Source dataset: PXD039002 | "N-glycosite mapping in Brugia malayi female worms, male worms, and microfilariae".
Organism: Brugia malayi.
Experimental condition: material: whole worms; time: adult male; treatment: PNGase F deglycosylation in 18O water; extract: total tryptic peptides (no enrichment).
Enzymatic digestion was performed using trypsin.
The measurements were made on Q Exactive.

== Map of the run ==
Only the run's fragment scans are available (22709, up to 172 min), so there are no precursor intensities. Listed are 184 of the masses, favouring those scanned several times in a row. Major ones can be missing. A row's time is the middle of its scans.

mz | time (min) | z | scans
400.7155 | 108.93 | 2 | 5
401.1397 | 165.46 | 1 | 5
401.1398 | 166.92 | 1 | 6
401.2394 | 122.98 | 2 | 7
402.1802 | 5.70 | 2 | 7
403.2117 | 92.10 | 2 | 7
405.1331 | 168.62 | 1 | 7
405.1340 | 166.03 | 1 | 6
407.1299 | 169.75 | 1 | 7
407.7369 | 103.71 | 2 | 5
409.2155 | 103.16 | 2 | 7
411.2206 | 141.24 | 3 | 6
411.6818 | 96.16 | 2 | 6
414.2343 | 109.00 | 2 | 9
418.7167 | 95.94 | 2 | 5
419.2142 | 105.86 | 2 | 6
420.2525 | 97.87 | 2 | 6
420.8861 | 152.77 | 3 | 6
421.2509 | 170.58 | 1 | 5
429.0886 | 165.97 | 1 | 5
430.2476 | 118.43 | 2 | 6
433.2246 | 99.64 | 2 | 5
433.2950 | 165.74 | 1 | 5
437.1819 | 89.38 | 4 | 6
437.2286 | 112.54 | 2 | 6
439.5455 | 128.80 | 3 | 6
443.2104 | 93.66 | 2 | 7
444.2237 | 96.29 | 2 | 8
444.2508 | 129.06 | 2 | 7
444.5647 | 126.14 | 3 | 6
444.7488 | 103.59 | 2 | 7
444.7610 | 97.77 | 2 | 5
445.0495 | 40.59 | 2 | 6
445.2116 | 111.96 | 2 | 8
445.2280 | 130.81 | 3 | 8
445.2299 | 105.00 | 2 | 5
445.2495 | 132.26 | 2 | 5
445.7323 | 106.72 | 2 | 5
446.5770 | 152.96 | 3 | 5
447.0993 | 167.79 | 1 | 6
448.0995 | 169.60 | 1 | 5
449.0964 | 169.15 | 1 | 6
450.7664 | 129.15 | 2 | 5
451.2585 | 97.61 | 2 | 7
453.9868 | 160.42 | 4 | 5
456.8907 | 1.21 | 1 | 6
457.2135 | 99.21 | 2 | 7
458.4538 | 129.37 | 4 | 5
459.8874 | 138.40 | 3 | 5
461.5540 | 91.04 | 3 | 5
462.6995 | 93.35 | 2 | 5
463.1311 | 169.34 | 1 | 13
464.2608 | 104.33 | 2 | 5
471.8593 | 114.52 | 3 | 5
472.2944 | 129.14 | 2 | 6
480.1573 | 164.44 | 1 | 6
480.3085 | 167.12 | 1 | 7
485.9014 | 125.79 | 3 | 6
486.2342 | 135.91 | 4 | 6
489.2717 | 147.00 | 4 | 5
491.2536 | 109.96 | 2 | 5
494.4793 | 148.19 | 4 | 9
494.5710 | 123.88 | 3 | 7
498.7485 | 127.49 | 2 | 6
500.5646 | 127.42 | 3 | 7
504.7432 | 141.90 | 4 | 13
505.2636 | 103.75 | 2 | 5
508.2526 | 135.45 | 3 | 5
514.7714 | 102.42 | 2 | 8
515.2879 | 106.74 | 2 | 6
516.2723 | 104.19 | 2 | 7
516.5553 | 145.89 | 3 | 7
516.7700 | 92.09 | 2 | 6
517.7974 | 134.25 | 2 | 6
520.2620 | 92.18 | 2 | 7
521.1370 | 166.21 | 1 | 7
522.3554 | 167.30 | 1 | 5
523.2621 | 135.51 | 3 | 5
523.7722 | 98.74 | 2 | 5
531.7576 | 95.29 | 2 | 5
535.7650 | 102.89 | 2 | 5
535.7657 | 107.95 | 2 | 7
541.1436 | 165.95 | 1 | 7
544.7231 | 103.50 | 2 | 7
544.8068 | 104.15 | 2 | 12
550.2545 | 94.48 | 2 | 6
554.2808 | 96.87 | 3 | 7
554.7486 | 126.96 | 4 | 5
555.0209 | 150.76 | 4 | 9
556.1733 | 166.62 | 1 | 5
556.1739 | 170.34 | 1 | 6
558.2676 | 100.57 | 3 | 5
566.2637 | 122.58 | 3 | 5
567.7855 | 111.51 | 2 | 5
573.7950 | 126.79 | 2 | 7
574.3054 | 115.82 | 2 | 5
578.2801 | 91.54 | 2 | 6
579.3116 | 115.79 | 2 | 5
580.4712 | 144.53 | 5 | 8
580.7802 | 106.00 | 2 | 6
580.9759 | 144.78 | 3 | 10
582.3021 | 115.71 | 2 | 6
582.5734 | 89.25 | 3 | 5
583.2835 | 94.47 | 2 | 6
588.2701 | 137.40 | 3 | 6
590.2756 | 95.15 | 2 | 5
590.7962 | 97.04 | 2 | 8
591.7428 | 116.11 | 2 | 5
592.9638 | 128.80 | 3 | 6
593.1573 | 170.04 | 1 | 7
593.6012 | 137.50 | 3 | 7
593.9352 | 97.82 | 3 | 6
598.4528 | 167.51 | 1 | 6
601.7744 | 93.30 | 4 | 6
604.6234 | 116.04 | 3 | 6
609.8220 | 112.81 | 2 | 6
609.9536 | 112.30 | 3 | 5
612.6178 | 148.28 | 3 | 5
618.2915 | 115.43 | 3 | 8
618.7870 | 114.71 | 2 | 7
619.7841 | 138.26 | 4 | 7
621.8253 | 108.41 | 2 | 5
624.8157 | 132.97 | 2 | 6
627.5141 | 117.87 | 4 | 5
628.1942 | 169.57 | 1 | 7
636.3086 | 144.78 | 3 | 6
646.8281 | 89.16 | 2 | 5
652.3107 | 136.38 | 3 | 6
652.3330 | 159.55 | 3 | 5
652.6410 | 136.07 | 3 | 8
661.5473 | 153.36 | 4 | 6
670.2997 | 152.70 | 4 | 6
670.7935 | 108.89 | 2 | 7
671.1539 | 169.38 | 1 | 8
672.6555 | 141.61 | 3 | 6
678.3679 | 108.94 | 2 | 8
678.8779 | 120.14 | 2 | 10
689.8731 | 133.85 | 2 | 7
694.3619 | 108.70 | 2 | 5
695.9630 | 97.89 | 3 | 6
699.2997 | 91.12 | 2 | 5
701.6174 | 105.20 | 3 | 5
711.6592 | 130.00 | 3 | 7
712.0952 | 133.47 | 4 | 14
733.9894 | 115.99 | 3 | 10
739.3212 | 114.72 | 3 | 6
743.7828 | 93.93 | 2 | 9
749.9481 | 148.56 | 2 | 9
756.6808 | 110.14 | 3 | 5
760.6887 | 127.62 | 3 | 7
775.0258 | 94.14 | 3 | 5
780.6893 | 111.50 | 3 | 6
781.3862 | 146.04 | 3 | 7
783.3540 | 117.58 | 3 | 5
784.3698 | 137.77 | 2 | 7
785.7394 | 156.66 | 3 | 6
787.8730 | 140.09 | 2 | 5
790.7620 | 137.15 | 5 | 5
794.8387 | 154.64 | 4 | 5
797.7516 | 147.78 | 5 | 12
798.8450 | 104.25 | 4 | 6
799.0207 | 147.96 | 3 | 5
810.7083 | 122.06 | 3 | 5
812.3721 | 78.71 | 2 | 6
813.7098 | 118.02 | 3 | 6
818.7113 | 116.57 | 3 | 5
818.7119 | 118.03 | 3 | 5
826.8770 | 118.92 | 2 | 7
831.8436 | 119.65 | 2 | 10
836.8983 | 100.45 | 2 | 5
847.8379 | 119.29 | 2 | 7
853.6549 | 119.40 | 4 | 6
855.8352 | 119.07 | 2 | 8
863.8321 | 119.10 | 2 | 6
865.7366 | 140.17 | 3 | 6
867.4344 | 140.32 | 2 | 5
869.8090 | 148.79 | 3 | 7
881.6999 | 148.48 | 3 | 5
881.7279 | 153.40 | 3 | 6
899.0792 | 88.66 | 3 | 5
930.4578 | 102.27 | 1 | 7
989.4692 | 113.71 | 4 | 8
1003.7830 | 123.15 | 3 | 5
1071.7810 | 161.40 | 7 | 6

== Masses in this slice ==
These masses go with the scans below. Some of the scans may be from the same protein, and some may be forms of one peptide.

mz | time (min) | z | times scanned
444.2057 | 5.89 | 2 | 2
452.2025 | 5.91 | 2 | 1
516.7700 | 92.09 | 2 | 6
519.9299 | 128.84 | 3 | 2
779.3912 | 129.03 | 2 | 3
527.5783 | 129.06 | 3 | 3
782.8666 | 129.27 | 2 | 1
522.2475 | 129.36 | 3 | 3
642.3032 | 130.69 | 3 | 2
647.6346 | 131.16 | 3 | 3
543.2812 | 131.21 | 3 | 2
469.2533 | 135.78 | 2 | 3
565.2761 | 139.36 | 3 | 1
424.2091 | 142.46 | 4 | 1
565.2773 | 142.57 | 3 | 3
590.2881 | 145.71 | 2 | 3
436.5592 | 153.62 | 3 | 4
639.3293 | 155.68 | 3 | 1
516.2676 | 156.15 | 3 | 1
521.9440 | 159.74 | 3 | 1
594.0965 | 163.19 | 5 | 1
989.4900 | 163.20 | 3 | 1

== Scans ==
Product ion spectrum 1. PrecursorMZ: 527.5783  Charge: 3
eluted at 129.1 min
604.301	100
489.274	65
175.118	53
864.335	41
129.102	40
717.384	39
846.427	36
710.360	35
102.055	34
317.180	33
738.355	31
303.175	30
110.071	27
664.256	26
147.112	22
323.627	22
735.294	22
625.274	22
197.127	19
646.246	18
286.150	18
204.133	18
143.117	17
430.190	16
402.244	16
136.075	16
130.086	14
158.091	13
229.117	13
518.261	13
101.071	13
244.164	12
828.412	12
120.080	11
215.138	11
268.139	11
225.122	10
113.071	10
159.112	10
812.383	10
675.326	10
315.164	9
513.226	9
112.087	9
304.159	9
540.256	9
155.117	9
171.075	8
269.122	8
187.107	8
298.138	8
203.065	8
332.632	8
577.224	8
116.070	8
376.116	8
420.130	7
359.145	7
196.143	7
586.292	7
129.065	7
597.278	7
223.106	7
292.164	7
Interpreted peaks:
  175.118 y1 +R
  303.175 y2 +Q
  402.244 y3 +V
  489.274 y4 +S
  604.301 y5 +D
  717.384 y6 +L
  846.427 y7 +E
  315.164 b3 +KAD
  430.190 b4 +D
  577.224 b5 +M[+15.9949]
  664.256 b6 +S
  332.632 b6++
  735.294 b7 +A
  864.335 b8 +E
  158.091 y1-NH3
  286.150 y2-NH3
  586.292 y5-H2O
  828.412 y7-H2O
  625.274 y11-NH3++
  298.138 b3-NH3
  513.226 b5-CH4SO
  646.246 b6-H2O
  323.627 b6-H2O++
  359.145 b7-H2O++
  159.112 internal SV-CO
  187.107 internal SV
  203.065 internal DS
  229.117 internal LD
  101.071 imm(Q)
  102.055 imm(E)
  112.087 imm(R-NH3)
Peptide: KADDM[+15.9949]SAELDSVQR, probability 99%
From: Myosin heavy chain B (MHC B), putative (Bm3307, A0A4E9FJB5)

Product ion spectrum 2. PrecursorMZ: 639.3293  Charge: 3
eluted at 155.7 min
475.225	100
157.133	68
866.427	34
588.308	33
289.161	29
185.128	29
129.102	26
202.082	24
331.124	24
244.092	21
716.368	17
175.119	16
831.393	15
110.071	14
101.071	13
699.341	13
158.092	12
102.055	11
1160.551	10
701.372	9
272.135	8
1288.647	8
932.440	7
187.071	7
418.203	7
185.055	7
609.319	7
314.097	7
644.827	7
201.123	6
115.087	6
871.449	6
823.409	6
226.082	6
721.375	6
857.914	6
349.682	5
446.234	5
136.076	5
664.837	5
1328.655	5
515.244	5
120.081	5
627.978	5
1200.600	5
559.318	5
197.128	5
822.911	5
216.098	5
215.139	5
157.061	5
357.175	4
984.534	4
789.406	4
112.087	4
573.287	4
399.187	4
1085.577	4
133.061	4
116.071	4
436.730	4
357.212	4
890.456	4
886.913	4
Interpreted peaks:
  175.119 y1 +R
  289.161 y3 +GG
  418.203 y4 +E
  475.225 y5 +G
  588.308 y6 +L
  716.368 y7 +Q
  831.393 y8 +D
  932.440 y9 +T
  1160.551 y11 +DL
  1288.647 y12 +K
  644.827 y12++
  701.372 y13++ +I
  822.911 y15++ +NE
  866.427 y16++ +S
  185.128 b2 +AL
  515.244 b5 +SNE
  871.449 b8 +IKD
  984.534 b9 +L
  1085.577 b10 +T
  1200.600 b11 +D
  1328.655 b12 +Q
  664.837 b12++
  721.375 b13++ +L
  158.092 y1-NH3
  272.135 y3-NH3
  699.341 y7-NH3
  349.682 y7-H2O++
  857.914 y16-NH3++
  157.133 a2
  187.071 internal GE
  197.128 internal LT-H2O
  201.123 internal LS
  202.082 internal SN
  215.139 internal LT
  216.098 internal NE-CO
  226.082 internal NE-H2O
  244.092 internal NE
  331.124 internal SNE
  357.175 internal NEI
  357.212 internal IKD
  101.071 imm(Q)
  102.055 imm(E)
  112.087 imm(R-NH3)
  823.409 y15++ isotope
Peptide: ALSNEIKDLTDQLGEGGR, probability 99%
From: Myosin heavy chain B (MHC B), putative (Bm3307, A0A4E9FJB5)

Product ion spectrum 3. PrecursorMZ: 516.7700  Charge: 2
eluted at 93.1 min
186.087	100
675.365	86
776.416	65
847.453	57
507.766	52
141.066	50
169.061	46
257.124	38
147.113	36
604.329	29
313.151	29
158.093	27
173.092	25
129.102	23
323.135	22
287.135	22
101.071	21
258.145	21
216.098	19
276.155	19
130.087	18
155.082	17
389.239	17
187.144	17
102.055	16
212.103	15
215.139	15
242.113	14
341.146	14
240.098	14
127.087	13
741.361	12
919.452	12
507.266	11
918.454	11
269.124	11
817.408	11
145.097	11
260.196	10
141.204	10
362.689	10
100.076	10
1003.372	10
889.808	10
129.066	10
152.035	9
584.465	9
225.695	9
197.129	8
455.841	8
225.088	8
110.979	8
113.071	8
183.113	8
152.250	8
Interpreted peaks:
  147.113 y1 +K
  276.155 y2 +E
  389.239 y3 +L
  604.329 y5 +SQ
  675.365 y6 +A
  776.416 y7 +T
  847.453 y8 +A
  186.087 b2 +AN
  257.124 b3 +A
  129.102 y1-H2O
  130.087 y1-NH3
  258.145 y2-H2O
  169.061 b2-NH3
  240.098 b3-NH3
  341.146 b4-NH3
  158.093 a2
  507.766 precursor-H2O++
  145.097 internal AT-CO
  155.082 internal AT-H2O
  173.092 internal AT
  216.098 internal SQ
  269.124 internal NAT-H2O
  287.135 internal NAT
  101.071 imm(Q)
  102.055 imm(E)
Peptide: ANATASQLEK, probability 99%
From: Myosin heavy chain B (MHC B), putative (Bm3307, A0A4E9FJB5)

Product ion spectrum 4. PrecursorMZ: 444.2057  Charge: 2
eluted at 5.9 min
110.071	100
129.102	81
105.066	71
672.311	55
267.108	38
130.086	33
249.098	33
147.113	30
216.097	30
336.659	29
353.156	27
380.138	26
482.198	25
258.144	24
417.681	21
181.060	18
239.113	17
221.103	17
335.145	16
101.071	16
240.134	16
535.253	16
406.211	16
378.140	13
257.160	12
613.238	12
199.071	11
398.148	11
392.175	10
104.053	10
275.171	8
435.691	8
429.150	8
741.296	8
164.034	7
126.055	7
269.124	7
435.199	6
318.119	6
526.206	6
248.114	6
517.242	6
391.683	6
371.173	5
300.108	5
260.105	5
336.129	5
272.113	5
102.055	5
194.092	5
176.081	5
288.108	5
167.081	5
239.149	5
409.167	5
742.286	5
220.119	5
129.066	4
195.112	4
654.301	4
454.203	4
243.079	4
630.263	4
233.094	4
Interpreted peaks:
  147.113 y1 +K
  275.171 y2 +Q
  406.211 y3 +M
  535.253 y4 +E
  672.311 y5 +H
  336.659 y5++
  216.097 b2 +SQ
  353.156 b3 +H
  482.198 b4 +E
  613.238 b5 +M
  741.296 b6 +Q
  129.102 y1-H2O
  130.086 y1-NH3
  257.160 y2-H2O
  258.144 y2-NH3
  517.242 y4-H2O
  654.301 y5-H2O
  391.683 y6-H2O++
  392.175 y6-NH3++
  199.071 b2-NH3
  335.145 b3-H2O
  336.129 b3-NH3
  454.203 a4
  435.199 precursor-H2O++
  435.691 precursor-NH3++
  239.113 internal HE-CO
  249.098 internal HE-H2O
  260.105 internal MQ
  267.108 internal HE
  380.138 internal HEM-H2O
  398.148 internal HEM
  526.206 internal QHEM
  101.071 imm(Q)
  102.055 imm(E)
  104.053 imm(M)
  110.071 imm(H)
Peptide: SQHEMQK, probability 99%
From: Myosin heavy chain B (MHC B), putative (Bm3307, A0A4E9FJB5)

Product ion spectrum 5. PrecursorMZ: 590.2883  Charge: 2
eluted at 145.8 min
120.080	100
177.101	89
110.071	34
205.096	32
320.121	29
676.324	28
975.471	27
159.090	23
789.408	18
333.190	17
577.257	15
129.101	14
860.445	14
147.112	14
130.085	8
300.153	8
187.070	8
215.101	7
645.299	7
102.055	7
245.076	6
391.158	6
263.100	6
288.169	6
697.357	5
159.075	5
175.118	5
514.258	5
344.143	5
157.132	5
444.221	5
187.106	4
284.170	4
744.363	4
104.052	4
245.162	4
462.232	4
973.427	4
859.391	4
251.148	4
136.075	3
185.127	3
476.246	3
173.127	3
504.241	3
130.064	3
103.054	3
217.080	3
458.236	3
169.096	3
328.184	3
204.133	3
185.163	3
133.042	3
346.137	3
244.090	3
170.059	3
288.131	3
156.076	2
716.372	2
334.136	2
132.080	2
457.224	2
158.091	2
Interpreted peaks:
  147.112 y1 +K
  333.190 y2 +W
  462.232 y3 +E
  577.257 y4 +D
  676.324 y5 +V
  789.408 y6 +L
  860.445 y7 +A
  975.471 y8 +D
  205.096 b2 +GF
  320.121 b3 +D
  391.158 b4 +A
  504.241 b5 +L
  129.101 y1-H2O
  130.085 y1-NH3
  444.221 y3-H2O
  177.101 a2
  476.246 a5
  157.132 internal AL-CO
  159.075 internal DA-CO
  185.127 internal AL
  187.070 internal DA
  187.106 internal VD-CO
  215.101 internal VD
  217.080 internal DE-CO
  245.076 internal DE
  263.100 internal FD
  300.153 internal DAL
  328.184 internal LVD
  334.136 internal FDA
  344.143 internal VDE
  457.224 internal LVDE
  102.055 imm(E)
  120.080 imm(F)
  159.090 imm(W)
Peptide: GFDALVDEWK, probability 99%
From: Myosin heavy chain B (MHC B), putative (Bm3307, A0A4E9FJB5)

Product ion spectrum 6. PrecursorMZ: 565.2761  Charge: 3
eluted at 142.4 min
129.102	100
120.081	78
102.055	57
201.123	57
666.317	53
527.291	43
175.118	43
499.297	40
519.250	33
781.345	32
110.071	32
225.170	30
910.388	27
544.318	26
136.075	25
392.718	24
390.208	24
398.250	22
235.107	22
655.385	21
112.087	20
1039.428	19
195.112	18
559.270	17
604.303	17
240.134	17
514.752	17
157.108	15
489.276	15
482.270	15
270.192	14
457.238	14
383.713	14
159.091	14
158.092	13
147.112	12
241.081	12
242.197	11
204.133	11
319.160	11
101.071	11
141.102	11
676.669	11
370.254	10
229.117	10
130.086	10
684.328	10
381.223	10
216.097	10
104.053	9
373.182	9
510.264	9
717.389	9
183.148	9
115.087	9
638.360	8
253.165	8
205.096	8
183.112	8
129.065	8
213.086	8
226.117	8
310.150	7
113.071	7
Interpreted peaks:
  175.118 y1 +R
  390.208 y3 +NT
  519.250 y4 +E
  666.317 y5 +F
  781.345 y6 +D
  910.388 y7 +E
  1039.428 y8 +E
  270.192 b2 +RI
  398.250 b3 +Q
  527.291 b4 +E
  655.385 b5 +K
  392.718 b6++ +E
  457.238 b7++ +E
  514.752 b8++ +D
  157.108 y1-H2O
  158.092 y1-NH3
  373.182 y3-NH3
  253.165 b2-NH3
  381.223 b3-NH3
  510.264 b4-NH3
  638.360 b5-NH3
  383.713 b6-H2O++
  242.197 a2
  370.254 a3
  499.297 a4
  559.270 precursor-H2O+++
  216.097 internal NT
  101.071 imm(Q)
  102.055 imm(E)
  112.087 imm(R-NH3)
  120.081 imm(F)
Peptide: RIQEKEEDFENTR, probability 99%
From: Myosin heavy chain B (MHC B), putative (Bm3307, A0A4E9FJB5)

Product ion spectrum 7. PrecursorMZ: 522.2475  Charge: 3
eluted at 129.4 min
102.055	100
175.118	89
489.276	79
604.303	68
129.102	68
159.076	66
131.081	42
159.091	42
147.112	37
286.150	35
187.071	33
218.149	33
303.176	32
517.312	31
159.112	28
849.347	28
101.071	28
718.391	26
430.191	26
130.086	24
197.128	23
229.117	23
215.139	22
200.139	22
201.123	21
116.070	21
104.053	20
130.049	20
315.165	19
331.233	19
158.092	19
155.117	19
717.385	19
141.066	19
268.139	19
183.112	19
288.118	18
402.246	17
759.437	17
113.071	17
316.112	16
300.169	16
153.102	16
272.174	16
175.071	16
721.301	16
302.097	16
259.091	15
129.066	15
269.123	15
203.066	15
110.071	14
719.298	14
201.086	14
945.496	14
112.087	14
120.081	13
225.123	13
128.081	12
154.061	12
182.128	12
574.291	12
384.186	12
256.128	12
Against scan 1, the neutral mass is about 15.99 Da lighter. The peaks in common include that scan's b3, b4, y1, y2, y3, y4, y5 and y6. Shifted by that mass: that scan's b7 to 719.298.
Interpreted peaks:
  175.118 y1 +R
  303.176 y2 +Q
  402.246 y3 +V
  489.276 y4 +S
  604.303 y5 +D
  717.385 y6 +L
  200.139 b2 +KA
  315.165 b3 +D
  430.191 b4 +D
  719.298 b7 +MSA
  158.092 y1-NH3
  286.150 y2-NH3
  182.128 b2-H2O
  183.112 b2-NH3
  288.118 internal SAE
  302.097 internal ADD
  101.071 imm(Q)
  102.055 imm(E)
  104.053 imm(M)
  112.087 imm(R-NH3)
Peptide: KADDMSAELDSVQR, probability 99%
From: Myosin heavy chain B (MHC B), putative (Bm3307, A0A4E9FJB5)

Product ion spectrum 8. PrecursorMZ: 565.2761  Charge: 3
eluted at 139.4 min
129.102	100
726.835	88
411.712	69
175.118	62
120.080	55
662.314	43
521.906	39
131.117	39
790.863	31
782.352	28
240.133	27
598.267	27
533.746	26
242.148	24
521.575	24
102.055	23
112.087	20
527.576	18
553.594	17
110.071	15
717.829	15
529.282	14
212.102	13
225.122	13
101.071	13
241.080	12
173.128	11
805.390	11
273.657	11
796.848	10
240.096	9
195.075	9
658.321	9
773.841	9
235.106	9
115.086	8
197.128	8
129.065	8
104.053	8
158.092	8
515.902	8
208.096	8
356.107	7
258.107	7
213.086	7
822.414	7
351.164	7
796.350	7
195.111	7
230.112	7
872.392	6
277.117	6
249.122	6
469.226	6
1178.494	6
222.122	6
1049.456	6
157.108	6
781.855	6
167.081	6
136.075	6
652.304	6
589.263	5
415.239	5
Interpreted peaks:
  175.118 y1 +R
  273.657 y4++ +NTR
  822.414 y6 +FE
  411.712 y6++
  469.226 y7++ +D
  533.746 y8++ +E
  598.267 y9++ +E
  662.314 y10++ +K
  726.835 y11++ +E
  790.863 y12++ +Q
  527.576 y12+++
  242.148 b2 +IQ
  872.392 b7
  157.108 y1-H2O
  158.092 y1-NH3
  415.239 y3-NH3
  529.282 y4-NH3
  658.321 y5-NH3
  805.390 y6-NH3
  1049.456 y8-NH3
  1178.494 y9-NH3
  589.263 y9-H2O++
  717.829 y11-H2O++
  781.855 y12-H2O++
  782.352 y12-NH3++
  225.122 b2-NH3
  230.112 internal QE-CO
  240.096 internal QE-H2O
  249.122 internal FE-CO
  258.107 internal QE
  277.117 internal FE
  101.071 imm(Q)
  102.055 imm(E)
  112.087 imm(R-NH3)
  120.080 imm(F)
Peptide: IQEKEEDFENTRR, probability 99%
From: Myosin heavy chain B (MHC B), putative (Bm3307, A0A4E9FJB5)

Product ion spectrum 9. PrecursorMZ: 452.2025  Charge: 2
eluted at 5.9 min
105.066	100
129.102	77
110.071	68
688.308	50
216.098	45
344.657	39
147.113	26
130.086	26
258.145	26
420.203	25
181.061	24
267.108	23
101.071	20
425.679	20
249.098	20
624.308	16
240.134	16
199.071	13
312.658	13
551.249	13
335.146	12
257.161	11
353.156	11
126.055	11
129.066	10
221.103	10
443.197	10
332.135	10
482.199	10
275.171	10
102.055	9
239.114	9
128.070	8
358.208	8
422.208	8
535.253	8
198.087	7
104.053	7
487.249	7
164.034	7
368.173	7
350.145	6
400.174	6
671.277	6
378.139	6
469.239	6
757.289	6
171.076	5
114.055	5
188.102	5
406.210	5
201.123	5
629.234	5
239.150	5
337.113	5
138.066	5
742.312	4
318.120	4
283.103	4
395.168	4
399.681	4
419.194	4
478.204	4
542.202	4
Relative to scan 4, this peptide measures about 15.99 Da heavier. The peaks in common include that scan's b2, b3, b4, y1 and y2. Shifted by that mass: scan 4's b5 to 629.234, b6 to 757.289, y3 to 422.208, y4 to 551.249, y5 to 688.308.
Interpreted peaks:
  147.113 y1 +K
  275.171 y2 +Q
  422.208 y3 +M[+15.9949]
  551.249 y4 +E
  688.308 y5 +H
  344.657 y5++
  216.098 b2 +SQ
  353.156 b3 +H
  482.199 b4 +E
  629.234 b5 +M[+15.9949]
  757.289 b6 +Q
  129.102 y1-H2O
  130.086 y1-NH3
  257.161 y2-H2O
  258.145 y2-NH3
  358.208 y3-CH4SO
  487.249 y4-CH4SO
  624.308 y5-CH4SO
  671.277 y5-NH3
  312.658 y5-CH4SO++
  399.681 y6-H2O++
  400.174 y6-NH3++
  198.087 b2-H2O
  199.071 b2-NH3
  335.146 b3-H2O
  188.102 a2
  420.203 precursor-CH4SO++
  443.197 precursor-H2O++
  239.114 internal HE-CO
  249.098 internal HE-H2O
  267.108 internal HE
  395.168 internal QHE
  542.202 internal QHEM[+15.9949]
  101.071 imm(Q)
  102.055 imm(E)
  104.053 imm(M)
  110.071 imm(H)
Peptide: SQHEM[+15.9949]QK, probability 99%
From: Myosin heavy chain B (MHC B), putative (Bm3307, A0A4E9FJB5)

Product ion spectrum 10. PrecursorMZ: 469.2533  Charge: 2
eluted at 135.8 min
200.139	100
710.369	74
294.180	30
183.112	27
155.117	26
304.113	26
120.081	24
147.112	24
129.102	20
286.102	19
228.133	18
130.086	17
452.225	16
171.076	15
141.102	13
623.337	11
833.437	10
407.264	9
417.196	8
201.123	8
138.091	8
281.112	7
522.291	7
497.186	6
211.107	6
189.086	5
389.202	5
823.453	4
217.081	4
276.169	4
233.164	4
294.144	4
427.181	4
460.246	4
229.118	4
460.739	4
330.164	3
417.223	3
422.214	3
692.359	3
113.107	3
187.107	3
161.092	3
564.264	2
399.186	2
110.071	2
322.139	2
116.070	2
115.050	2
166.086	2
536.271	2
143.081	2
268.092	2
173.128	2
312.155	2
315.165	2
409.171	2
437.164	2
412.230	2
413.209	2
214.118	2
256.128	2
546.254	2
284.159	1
Interpreted peaks:
  147.112 y1 +K
  294.180 y2 +F
  407.264 y3 +L
  522.291 y4 +D
  623.337 y5 +T
  710.369 y6 +S
  823.453 y7 +L
  412.230 y7++
  228.133 b2 +NL
  315.165 b3 +S
  129.102 y1-H2O
  130.086 y1-NH3
  276.169 y2-H2O
  692.359 y6-H2O
  211.107 b2-NH3
  399.186 b4-NH3
  200.139 a2
  460.246 precursor-H2O++
  460.739 precursor-NH3++
  161.092 internal ST-CO
  171.076 internal ST-H2O
  173.128 internal LS-CO
  183.112 internal LS-H2O
  189.086 internal ST
  201.123 internal LS
  217.081 internal TD
  229.118 internal DL
  286.102 internal STD-H2O
  304.113 internal STD
  312.155 internal TDL-H2O
  330.164 internal TDL
  417.196 internal LSTD
  120.081 imm(F)
Peptide: NLSTDLFK, probability 99%
From: Myosin heavy chain B (MHC B), putative (Bm3307, A0A4E9FJB5)

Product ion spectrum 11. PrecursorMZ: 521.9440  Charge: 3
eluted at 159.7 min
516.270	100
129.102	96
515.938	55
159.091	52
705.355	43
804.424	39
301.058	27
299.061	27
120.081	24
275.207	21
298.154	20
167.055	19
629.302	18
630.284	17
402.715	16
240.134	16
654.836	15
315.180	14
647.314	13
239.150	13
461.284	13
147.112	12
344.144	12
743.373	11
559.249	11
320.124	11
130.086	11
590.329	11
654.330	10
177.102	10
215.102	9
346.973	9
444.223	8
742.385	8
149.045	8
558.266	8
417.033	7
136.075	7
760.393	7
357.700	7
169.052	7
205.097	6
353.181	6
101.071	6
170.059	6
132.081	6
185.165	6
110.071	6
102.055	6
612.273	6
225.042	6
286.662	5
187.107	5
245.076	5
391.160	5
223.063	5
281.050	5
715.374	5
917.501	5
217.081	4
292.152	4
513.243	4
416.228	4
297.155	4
Interpreted peaks:
  147.112 y1 +K
  275.207 y2 +K
  461.284 y3 +W
  590.329 y4 +E
  705.355 y5 +D
  353.181 y5++
  804.424 y6 +V
  402.715 y6++
  917.501 y7 +L
  654.330 y11++
  647.314 b6
  760.393 b7 +L
  129.102 y1-H2O
  130.086 y1-NH3
  286.662 y4-H2O++
  239.150 b2-H2O
  240.134 b2-NH3
  120.081 b2-H2O++
  297.155 b3-NH3
  444.223 b4-NH3
  558.266 b5-H2O
  559.249 b5-NH3
  629.302 b6-H2O
  630.284 b6-NH3
  742.385 b7-H2O
  743.373 b7-NH3
  101.071 a1
  515.938 precursor-H2O+++
  516.270 precursor-NH3+++
  177.102 internal GF-CO
  187.107 internal VD-CO
  205.097 internal GF
  215.102 internal VD
  217.081 internal DE-CO
  245.076 internal DE
  315.180 internal WK
  320.124 internal GFD
  344.144 internal VDE
  391.160 internal GFDA
  102.055 imm(E)
  159.091 imm(W)
  654.836 y11++ isotope
Peptide: QKGFDALVDEWKK, probability 99%
From: Myosin heavy chain B (MHC B), putative (Bm3307, A0A4E9FJB5)

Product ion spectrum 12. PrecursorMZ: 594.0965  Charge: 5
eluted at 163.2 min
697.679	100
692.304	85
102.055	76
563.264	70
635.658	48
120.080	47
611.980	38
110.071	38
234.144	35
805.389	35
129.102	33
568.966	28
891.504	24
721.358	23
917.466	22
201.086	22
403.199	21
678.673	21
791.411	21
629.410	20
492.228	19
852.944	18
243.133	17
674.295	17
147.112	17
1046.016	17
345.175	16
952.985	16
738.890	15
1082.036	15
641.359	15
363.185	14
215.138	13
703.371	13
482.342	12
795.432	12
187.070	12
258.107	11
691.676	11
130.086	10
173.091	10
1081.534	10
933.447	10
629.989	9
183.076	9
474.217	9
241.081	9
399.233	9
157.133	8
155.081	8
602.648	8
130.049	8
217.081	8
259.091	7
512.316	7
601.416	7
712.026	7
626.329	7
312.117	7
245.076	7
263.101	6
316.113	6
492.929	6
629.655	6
Interpreted peaks:
  147.112 y1 +K
  234.144 y2 +S
  363.185 y3 +E
  492.228 y4 +E
  563.264 y5 +A
  692.304 y6 +E
  805.389 y7 +L
  403.199 y7++
  933.447 y9 +GA
  399.233 b3 +RLE
  512.316 b4 +I
  641.359 b5 +E
  703.371 b11++
  738.890 b12++ +A
  492.929 b12+++
  795.432 b13++ +L
  852.944 b14++ +D
  568.966 b14+++
  917.466 b15++ +E
  611.980 b15+++
  952.985 b16++ +A
  635.658 b16+++
  678.673 b17+++ +E
  1046.016 b18++ +G
  697.679 b18+++
  1081.534 b19++ +A
  721.358 b19+++
  129.102 y1-H2O
  130.086 y1-NH3
  345.175 y3-H2O
  173.091 y3-H2O++
  474.217 y4-H2O
  674.295 y6-H2O
  626.329 b10-NH3++
  183.076 internal EA-H2O
  187.070 internal EG
  201.086 internal EA
  215.138 internal LE-CO
  217.081 internal ES
  241.081 internal EE-H2O
  243.133 internal LE
  245.076 internal DE
  258.107 internal AEG
  259.091 internal EE
  316.113 internal DEA
  102.055 imm(E)
  110.071 imm(H)
  1082.036 b19++ isotope
Peptide: RLEIEKEELQHALDEAEGALEAEESK, probability 99%
From: Myosin heavy chain B (MHC B), putative (Bm3307, A0A4E9FJB5)

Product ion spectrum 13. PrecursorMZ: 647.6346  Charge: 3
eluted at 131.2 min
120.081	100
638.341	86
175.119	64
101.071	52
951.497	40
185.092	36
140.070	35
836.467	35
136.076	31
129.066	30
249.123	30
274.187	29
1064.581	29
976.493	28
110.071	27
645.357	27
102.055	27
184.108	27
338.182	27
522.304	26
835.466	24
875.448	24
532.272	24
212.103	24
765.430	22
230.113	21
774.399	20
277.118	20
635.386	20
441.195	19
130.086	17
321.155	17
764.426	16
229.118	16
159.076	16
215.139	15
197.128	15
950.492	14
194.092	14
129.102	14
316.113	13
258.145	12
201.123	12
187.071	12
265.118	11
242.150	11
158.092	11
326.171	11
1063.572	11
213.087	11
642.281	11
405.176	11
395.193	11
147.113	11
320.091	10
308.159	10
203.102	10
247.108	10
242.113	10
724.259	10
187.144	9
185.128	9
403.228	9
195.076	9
Interpreted peaks:
  175.119 y1 +R
  274.187 y2 +V
  403.228 y3 +E
  532.272 y4 +E
  645.357 y5 +L
  774.399 y6 +E
  875.448 y7 +T
  976.493 y8 +T
  277.118 b2 +FE
  405.176 b3 +Q
  724.259 b6 +DGM[+15.9949]
  158.092 y1-NH3
  249.123 a2
  320.091 internal DGM[+15.9949]
  101.071 imm(Q)
  102.055 imm(E)
  120.081 imm(F)
Peptide: FEQDGM[+15.9949]LQTTELEEVR, probability 99%
From: Myosin heavy chain B (MHC B), putative (Bm3307, A0A4E9FJB5)
Likely co-fragmented peptide: QTLDAEIAIYR, charge 2, m/z 646.85; its peaks: b2 230.113, y2 338.182, y4 522.304, y5 635.386, y6 764.426, y7 835.466, y8 950.492, y9 1063.572

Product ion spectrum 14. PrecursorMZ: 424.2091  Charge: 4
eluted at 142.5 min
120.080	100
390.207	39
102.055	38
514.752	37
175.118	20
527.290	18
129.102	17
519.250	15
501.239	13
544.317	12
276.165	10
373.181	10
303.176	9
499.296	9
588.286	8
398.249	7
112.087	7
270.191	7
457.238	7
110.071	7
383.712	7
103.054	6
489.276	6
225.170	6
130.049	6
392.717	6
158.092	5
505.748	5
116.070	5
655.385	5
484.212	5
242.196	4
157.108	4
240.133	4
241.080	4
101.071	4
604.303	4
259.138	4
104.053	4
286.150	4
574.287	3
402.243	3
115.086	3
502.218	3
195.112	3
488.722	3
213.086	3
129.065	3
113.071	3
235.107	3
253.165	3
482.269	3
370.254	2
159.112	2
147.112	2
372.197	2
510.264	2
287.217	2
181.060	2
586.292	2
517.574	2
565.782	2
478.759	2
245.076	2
Same neutral mass as scan 6, in a different charge state and at about the same time. Recurring here: scan 6's b4, b5, b6++, b7++, b8++, y1, y3 and y4.
Interpreted peaks:
  175.118 y1 +R
  276.165 y2 +T
  390.207 y3 +N
  519.250 y4 +E
  270.191 b2 +RI
  398.249 b3 +Q
  527.290 b4 +E
  655.385 b5 +K
  392.717 b6++ +E
  457.238 b7++ +E
  514.752 b8++ +D
  588.286 b9++ +F
  157.108 y1-H2O
  158.092 y1-NH3
  259.138 y2-NH3
  372.197 y3-H2O
  373.181 y3-NH3
  501.239 y4-H2O
  502.218 y4-NH3
  253.165 b2-NH3
  510.264 b4-NH3
  383.712 b6-H2O++
  505.748 b8-H2O++
  242.196 a2
  370.254 a3
  499.296 a4
  245.076 internal ED
  101.071 imm(Q)
  102.055 imm(E)
  112.087 imm(R-NH3)
  120.080 imm(F)
Peptide: RIQEKEEDFENTR, probability 99%
From: Myosin heavy chain B (MHC B), putative (Bm3307, A0A4E9FJB5)

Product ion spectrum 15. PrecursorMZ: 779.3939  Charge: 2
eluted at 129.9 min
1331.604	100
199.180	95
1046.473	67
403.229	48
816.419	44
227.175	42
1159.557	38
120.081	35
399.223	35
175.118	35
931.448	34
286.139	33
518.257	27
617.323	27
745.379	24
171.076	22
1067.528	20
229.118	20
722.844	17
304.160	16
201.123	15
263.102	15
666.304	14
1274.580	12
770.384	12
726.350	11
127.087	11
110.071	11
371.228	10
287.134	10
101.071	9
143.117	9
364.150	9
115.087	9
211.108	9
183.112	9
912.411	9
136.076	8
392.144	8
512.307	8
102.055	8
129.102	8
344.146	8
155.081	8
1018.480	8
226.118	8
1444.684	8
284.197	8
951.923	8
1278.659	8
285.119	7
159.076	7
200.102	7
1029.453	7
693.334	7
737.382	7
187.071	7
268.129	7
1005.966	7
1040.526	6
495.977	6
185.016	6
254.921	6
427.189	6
Interpreted peaks:
  175.118 y1 +R
  304.160 y2 +E
  403.229 y3 +V
  518.257 y4 +D
  617.323 y5 +V
  745.379 y6 +Q
  816.419 y7 +A
  931.448 y8 +D
  1046.473 y9 +D
  1159.557 y10 +L
  1274.580 y11 +D
  1331.604 y12 +G
  666.304 y12++
  1444.684 y13 +L
  722.844 y13++
  227.175 b2 +LL
  284.197 b3 +G
  399.223 b4 +D
  512.307 b5 +L
  1040.526 b10
  287.134 y2-NH3
  1029.453 y9-NH3
  199.180 a2
  371.228 a4
  770.384 precursor-H2O++
  159.076 internal DA-CO
  187.071 internal DA
  200.102 internal AQ
  201.123 internal DL-CO
  229.118 internal DL
  286.139 internal LGD
  344.146 internal DLD
  101.071 imm(Q)
  102.055 imm(E)
Peptide: LLGDLDDAQVDVER, probability 99%
From: Myosin heavy chain B (MHC B), putative (Bm3307, A0A4E9FJB5)

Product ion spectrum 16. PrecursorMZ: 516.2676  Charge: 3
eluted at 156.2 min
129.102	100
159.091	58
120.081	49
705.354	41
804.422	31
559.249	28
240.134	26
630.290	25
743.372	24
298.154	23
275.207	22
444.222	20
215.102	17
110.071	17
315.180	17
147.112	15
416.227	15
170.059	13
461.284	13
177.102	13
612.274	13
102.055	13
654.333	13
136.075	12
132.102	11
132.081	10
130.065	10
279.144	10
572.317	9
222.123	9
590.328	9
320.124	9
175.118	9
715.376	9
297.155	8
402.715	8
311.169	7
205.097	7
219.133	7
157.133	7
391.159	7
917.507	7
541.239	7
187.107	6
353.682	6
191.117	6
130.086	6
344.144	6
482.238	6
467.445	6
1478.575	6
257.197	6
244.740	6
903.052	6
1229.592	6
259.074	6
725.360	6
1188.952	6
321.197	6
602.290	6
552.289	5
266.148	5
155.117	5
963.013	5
Compared with scan 11, this peptide measures about 17.03 Da lighter. The peaks in common include that scan's y2, y3, y4, y5, y6, y6++, y7 and y11++. Shifted by that mass: that scan's b6 to 630.290, b7 to 743.372.
Interpreted peaks:
  147.112 y1 +K
  275.207 y2 +K
  461.284 y3 +W
  590.328 y4 +E
  705.354 y5 +D
  804.422 y6 +V
  402.715 y6++
  917.507 y7 +L
  552.289 y9++ +DA
  654.333 y11++ +GF
  240.134 b2 +[-17.0265]-QK
  297.155 b3 +G
  444.222 b4 +F
  559.249 b5 +D
  630.290 b6 +A
  743.372 b7 +L
  129.102 y1-H2O
  130.086 y1-NH3
  257.197 y2-H2O
  572.317 y4-H2O
  222.123 b2-H2O
  279.144 b3-H2O
  541.239 b5-H2O
  612.274 b6-H2O
  725.360 b7-H2O
  416.227 a4
  602.290 a6
  715.376 a7
  177.102 internal GF-CO
  187.107 internal VD-CO
  205.097 internal GF
  215.102 internal VD
  315.180 internal WK
  320.124 internal GFD
  344.144 internal VDE
  391.159 internal GFDA
  102.055 imm(E)
  120.081 imm(F)
  159.091 imm(W)
Peptide: [-17.0265]-QKGFDALVDEWKK, probability 99%
From: Myosin heavy chain B (MHC B), putative (Bm3307, A0A4E9FJB5)

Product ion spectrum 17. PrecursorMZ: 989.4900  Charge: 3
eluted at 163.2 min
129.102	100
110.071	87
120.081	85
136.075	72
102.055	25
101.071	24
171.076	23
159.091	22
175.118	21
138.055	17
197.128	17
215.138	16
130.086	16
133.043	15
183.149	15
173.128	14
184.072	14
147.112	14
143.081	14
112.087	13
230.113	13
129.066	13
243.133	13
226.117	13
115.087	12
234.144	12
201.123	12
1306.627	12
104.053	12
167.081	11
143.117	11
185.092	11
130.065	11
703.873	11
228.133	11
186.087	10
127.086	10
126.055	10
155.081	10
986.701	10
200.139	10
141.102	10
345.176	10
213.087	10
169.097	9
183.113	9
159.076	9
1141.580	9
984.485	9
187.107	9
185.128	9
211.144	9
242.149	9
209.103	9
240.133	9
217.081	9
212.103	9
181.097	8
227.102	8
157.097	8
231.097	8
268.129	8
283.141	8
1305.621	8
Interpreted peaks: -
Peptide: no reliable match

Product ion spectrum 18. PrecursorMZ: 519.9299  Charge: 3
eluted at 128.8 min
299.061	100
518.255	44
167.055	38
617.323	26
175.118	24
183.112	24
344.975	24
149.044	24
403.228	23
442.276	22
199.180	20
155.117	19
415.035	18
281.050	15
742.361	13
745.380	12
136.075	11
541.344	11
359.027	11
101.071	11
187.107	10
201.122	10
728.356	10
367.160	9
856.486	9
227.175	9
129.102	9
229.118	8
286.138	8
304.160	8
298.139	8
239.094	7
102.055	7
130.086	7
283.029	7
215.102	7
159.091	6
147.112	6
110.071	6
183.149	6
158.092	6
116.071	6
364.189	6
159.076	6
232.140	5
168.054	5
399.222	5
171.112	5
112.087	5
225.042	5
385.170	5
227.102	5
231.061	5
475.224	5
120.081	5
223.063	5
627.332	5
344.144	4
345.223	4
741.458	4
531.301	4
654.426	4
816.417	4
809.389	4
Same neutral mass as scan 15, in a different charge state. The peaks in common include that scan's b4, y1, y2, y3, y4, y5, y6 and y7.
Interpreted peaks:
  175.118 y1 +R
  304.160 y2 +E
  403.228 y3 +V
  518.255 y4 +D
  617.323 y5 +V
  745.380 y6 +Q
  816.417 y7 +A
  227.175 b2 +LL
  399.222 b4 +GD
  627.332 b6 +LD
  742.361 b7 +D
  158.092 y1-NH3
  728.356 y6-NH3
  364.189 y6-H2O++
  199.180 a2
  286.138 internal LGD
  344.144 internal DLD
  101.071 imm(Q)
  102.055 imm(E)
  112.087 imm(R-NH3)
Peptide: LLGDLDDAQVDVER, probability 99%
From: Myosin heavy chain B (MHC B), putative (Bm3307, A0A4E9FJB5)

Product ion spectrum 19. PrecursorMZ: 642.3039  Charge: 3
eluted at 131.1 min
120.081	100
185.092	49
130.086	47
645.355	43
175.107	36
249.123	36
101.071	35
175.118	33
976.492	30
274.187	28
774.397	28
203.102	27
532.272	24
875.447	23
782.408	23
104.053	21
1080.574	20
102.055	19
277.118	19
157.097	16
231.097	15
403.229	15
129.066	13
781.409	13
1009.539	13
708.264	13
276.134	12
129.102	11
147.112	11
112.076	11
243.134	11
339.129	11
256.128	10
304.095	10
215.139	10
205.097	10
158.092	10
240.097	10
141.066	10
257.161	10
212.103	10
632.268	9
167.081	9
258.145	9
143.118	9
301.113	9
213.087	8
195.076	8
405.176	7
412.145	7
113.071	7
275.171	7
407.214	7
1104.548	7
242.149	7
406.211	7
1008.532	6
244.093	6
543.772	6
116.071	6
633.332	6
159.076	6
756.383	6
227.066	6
Against scan 13, this peptide measures about 15.99 Da lighter. Recurring here: that scan's y1, y2, y3, y4, y5, y6, y7 and y8. Moved by the same mass: scan 13's b6 to 708.264.
Interpreted peaks:
  175.118 y1 +R
  274.187 y2 +V
  403.229 y3 +E
  532.272 y4 +E
  645.355 y5 +L
  774.397 y6 +E
  875.447 y7 +T
  976.492 y8 +T
  1104.548 y9 +Q
  277.118 b2 +FE
  405.176 b3 +Q
  708.264 b6 +DGM
  158.092 y1-NH3
  257.161 y2-NH3
  756.383 y6-H2O
  543.772 y9-H2O++
  249.123 a2
  175.107 internal TT-CO
  185.092 internal TT-H2O
  203.102 internal TT
  213.087 internal TE-H2O
  215.139 internal EL-CO
  231.097 internal TE
  242.149 internal LQ
  243.134 internal EL
  244.093 internal QD
  301.113 internal QDG
  304.095 internal DGM
  101.071 imm(Q)
  102.055 imm(E)
  104.053 imm(M)
  120.081 imm(F)
Peptide: FEQDGMLQTTELEEVR, probability 99%
From: Myosin heavy chain B (MHC B), putative (Bm3307, A0A4E9FJB5)

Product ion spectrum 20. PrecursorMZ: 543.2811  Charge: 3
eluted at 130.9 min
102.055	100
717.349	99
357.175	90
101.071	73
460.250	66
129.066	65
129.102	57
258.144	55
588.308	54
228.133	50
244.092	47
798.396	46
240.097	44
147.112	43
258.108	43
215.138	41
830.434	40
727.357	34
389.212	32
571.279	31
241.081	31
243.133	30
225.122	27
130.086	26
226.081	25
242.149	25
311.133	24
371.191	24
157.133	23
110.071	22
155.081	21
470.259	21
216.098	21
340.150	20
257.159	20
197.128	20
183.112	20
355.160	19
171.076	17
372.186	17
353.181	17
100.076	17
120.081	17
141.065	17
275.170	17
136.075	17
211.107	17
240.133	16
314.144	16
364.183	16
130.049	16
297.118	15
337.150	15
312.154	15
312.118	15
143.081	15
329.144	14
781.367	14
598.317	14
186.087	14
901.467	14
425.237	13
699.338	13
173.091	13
Interpreted peaks:
  147.112 y1 +K
  275.170 y2 +Q
  389.212 y3 +N
  460.250 y4 +A
  588.308 y5 +Q
  717.349 y6 +E
  830.434 y7 +L
  901.467 y8 +A
  228.133 b2 +IN
  357.175 b3 +E
  470.259 b4 +L
  598.317 b5 +Q
  727.357 b6 +E
  798.396 b7 +A
  129.102 y1-H2O
  130.086 y1-NH3
  257.159 y2-H2O
  258.144 y2-NH3
  372.186 y3-NH3
  571.279 y5-NH3
  699.338 y6-H2O
  211.107 b2-NH3
  340.150 b3-NH3
  781.367 b7-NH3
  186.087 internal AN
  215.138 internal EL-CO
  216.098 internal NE-CO
  225.122 internal EL-H2O
  226.081 internal NE-H2O
  240.097 internal QE-H2O
  242.149 internal LQ
  243.133 internal EL
  244.092 internal NE
  258.108 internal QE
  311.133 internal QEA-H2O
  314.144 internal QAN
  329.144 internal QEA
  353.181 internal ELQ-H2O
  371.191 internal ELQ
  101.071 imm(Q)
  102.055 imm(E)
Peptide: INELQEALEQANQK, probability 99%
From: Myosin heavy chain B (MHC B), putative (Bm3307, A0A4E9FJB5)

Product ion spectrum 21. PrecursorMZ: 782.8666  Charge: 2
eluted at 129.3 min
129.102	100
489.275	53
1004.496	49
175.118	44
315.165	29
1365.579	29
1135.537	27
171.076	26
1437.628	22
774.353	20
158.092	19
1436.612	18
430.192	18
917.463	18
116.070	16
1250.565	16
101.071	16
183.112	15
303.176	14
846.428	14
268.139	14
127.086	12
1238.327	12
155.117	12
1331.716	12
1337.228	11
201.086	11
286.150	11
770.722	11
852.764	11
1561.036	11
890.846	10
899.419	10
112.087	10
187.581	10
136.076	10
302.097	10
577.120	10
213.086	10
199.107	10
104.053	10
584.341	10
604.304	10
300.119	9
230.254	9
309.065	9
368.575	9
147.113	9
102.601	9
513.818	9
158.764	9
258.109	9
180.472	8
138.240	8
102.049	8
Same neutral mass as scan 7, at another charge and at about the same time. Shared peaks include scan 7's b3, b4, y1, y2, y4 and y5.
Interpreted peaks:
  175.118 y1 +R
  303.176 y2 +Q
  489.275 y4 +SV
  604.304 y5 +D
  846.428 y7 +EL
  917.463 y8 +A
  1004.496 y9 +S
  1135.537 y10 +M
  1250.565 y11 +D
  1365.579 y12 +D
  315.165 b3 +KAD
  430.192 b4 +D
  158.092 y1-NH3
  286.150 y2-NH3
  183.112 b2-NH3
  774.353 precursor-NH3++
  201.086 internal AE
  302.097 internal ADD
  101.071 imm(Q)
  104.053 imm(M)
  112.087 imm(R-NH3)
Peptide: KADDMSAELDSVQR, probability 99%
From: Myosin heavy chain B (MHC B), putative (Bm3307, A0A4E9FJB5)

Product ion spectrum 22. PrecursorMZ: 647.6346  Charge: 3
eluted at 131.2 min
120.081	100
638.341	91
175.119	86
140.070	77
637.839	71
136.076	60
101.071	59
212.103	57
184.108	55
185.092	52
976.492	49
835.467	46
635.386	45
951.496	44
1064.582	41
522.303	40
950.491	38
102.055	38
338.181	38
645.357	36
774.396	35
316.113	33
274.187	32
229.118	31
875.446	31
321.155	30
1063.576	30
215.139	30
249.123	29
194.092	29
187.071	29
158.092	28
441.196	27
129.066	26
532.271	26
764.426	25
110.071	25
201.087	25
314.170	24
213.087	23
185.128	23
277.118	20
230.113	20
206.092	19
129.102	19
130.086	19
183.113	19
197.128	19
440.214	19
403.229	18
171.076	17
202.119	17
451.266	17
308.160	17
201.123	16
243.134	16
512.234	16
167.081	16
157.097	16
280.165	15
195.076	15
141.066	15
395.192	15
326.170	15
The same precursor as scan 13 and at about the same time. Recurring here: scan 13's y1, y2, y3, y4, y5, y6, y7 and y8.
Interpreted peaks:
  175.119 y1 +R
  274.187 y2 +V
  403.229 y3 +E
  202.119 y3++
  532.271 y4 +E
  645.357 y5 +L
  774.396 y6 +E
  875.446 y7 +T
  976.492 y8 +T
  277.118 b2 +FE
  158.092 y1-NH3
  249.123 a2
  101.071 imm(Q)
  102.055 imm(E)
  120.081 imm(F)
Peptide: FEQDGM[+15.9949]LQTTELEEVR, probability 99%
From: Myosin heavy chain B (MHC B), putative (Bm3307, A0A4E9FJB5)
Likely co-fragmented peptide: QTLDAEIAIYR, charge 2, m/z 646.85; its peaks: b2 230.113, y2 338.181, y3 451.266, y4 522.303, y5 635.386, y6 764.426, y7 835.467, y8 950.491, y9 1063.576

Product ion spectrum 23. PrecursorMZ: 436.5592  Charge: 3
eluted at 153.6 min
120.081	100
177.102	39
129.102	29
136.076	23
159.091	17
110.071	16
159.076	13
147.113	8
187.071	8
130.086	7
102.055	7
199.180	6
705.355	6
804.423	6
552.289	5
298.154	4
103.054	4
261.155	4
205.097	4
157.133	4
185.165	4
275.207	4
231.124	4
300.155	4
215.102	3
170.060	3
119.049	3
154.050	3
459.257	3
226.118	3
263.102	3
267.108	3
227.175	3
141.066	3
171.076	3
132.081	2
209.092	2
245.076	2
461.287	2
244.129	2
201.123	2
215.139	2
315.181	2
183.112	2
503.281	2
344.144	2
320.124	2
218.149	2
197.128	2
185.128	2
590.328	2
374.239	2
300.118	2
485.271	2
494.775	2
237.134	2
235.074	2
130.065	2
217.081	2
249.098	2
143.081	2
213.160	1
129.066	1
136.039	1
Relative to scan 5, this peptide measures about 128.09 Da heavier. Recurring here: that scan's b2, b3 and y1. Shifted by that mass: that scan's y2 to 461.287 (y3 here), y3 to 590.328 (y4 here), y4 to 705.355 (y5 here), y5 to 804.423 (y6 here).
Interpreted peaks:
  147.113 y1 +K
  275.207 y2 +K
  461.287 y3 +W
  590.328 y4 +E
  705.355 y5 +D
  804.423 y6 +V
  459.257 y7++ +L
  494.775 y8++ +A
  552.289 y9++ +D
  205.097 b2 +GF
  320.124 b3 +D
  129.102 y1-H2O
  130.086 y1-NH3
  177.102 a2
  157.133 internal AL-CO
  159.076 internal DA-CO
  185.128 internal AL
  185.165 internal LV-CO
  187.071 internal DA
  213.160 internal LV
  215.102 internal VD
  217.081 internal DE-CO
  245.076 internal DE
  263.102 internal FD
  300.155 internal DAL
  315.181 internal WK
  344.144 internal VDE
  102.055 imm(E)
  120.081 imm(F)
  159.091 imm(W)
Peptide: GFDALVDEWKK, probability 99%
From: Myosin heavy chain B (MHC B), putative (Bm3307, A0A4E9FJB5)

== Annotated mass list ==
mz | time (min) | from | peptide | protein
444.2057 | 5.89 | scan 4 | SQHEMQK | Myosin heavy chain B (MHC B), putative (A0A4E9FJB5)
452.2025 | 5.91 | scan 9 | SQHEM[+15.9949]QK | Myosin heavy chain B (MHC B), putative (A0A4E9FJB5)
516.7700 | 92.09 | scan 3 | ANATASQLEK | Myosin heavy chain B (MHC B), putative (A0A4E9FJB5)
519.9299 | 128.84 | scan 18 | LLGDLDDAQVDVER | Myosin heavy chain B (MHC B), putative (A0A4E9FJB5)
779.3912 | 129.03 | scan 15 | LLGDLDDAQVDVER | Myosin heavy chain B (MHC B), putative (A0A4E9FJB5)
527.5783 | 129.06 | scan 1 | KADDM[+15.9949]SAELDSVQR | Myosin heavy chain B (MHC B), putative (A0A4E9FJB5)
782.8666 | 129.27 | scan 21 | KADDMSAELDSVQR | Myosin heavy chain B (MHC B), putative (A0A4E9FJB5)
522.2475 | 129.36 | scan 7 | KADDMSAELDSVQR | Myosin heavy chain B (MHC B), putative (A0A4E9FJB5)
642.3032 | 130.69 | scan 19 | FEQDGMLQTTELEEVR | Myosin heavy chain B (MHC B), putative (A0A4E9FJB5)
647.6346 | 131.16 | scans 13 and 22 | FEQDGM[+15.9949]LQTTELEEVR | Myosin heavy chain B (MHC B), putative (A0A4E9FJB5)
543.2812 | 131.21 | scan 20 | INELQEALEQANQK | Myosin heavy chain B (MHC B), putative (A0A4E9FJB5)
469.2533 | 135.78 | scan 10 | NLSTDLFK | Myosin heavy chain B (MHC B), putative (A0A4E9FJB5)
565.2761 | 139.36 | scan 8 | IQEKEEDFENTRR | Myosin heavy chain B (MHC B), putative (A0A4E9FJB5)
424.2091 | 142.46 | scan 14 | RIQEKEEDFENTR | Myosin heavy chain B (MHC B), putative (A0A4E9FJB5)
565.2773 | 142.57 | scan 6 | RIQEKEEDFENTR | Myosin heavy chain B (MHC B), putative (A0A4E9FJB5)
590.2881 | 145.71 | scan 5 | GFDALVDEWK | Myosin heavy chain B (MHC B), putative (A0A4E9FJB5)
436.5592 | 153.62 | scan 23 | GFDALVDEWKK | Myosin heavy chain B (MHC B), putative (A0A4E9FJB5)
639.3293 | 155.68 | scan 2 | ALSNEIKDLTDQLGEGGR | Myosin heavy chain B (MHC B), putative (A0A4E9FJB5)
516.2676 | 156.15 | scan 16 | [-17.0265]-QKGFDALVDEWKK | Myosin heavy chain B (MHC B), putative (A0A4E9FJB5)
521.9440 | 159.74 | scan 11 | QKGFDALVDEWKK | Myosin heavy chain B (MHC B), putative (A0A4E9FJB5)
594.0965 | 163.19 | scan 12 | RLEIEKEELQHALDEAEGALEAEESK | Myosin heavy chain B (MHC B), putative (A0A4E9FJB5)
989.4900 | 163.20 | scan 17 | unlabelled | -

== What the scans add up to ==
- Scans 1, 2, 3, 4, 5, 6, 7, 8, 9, 10, 11, 12, 13, 14, 15, 16, 18, 19, 20, 21, 22 and 23: 14 peptides of Myosin heavy chain B (MHC B), putative (Bm3307, A0A4E9FJB5). These scans cover residues 1389-1404, 1411-1424, 1435-1458, 1460-1486, 1490-1497, 1518-1542, 1546-1571 and 1589-1602 of its 1970 residues.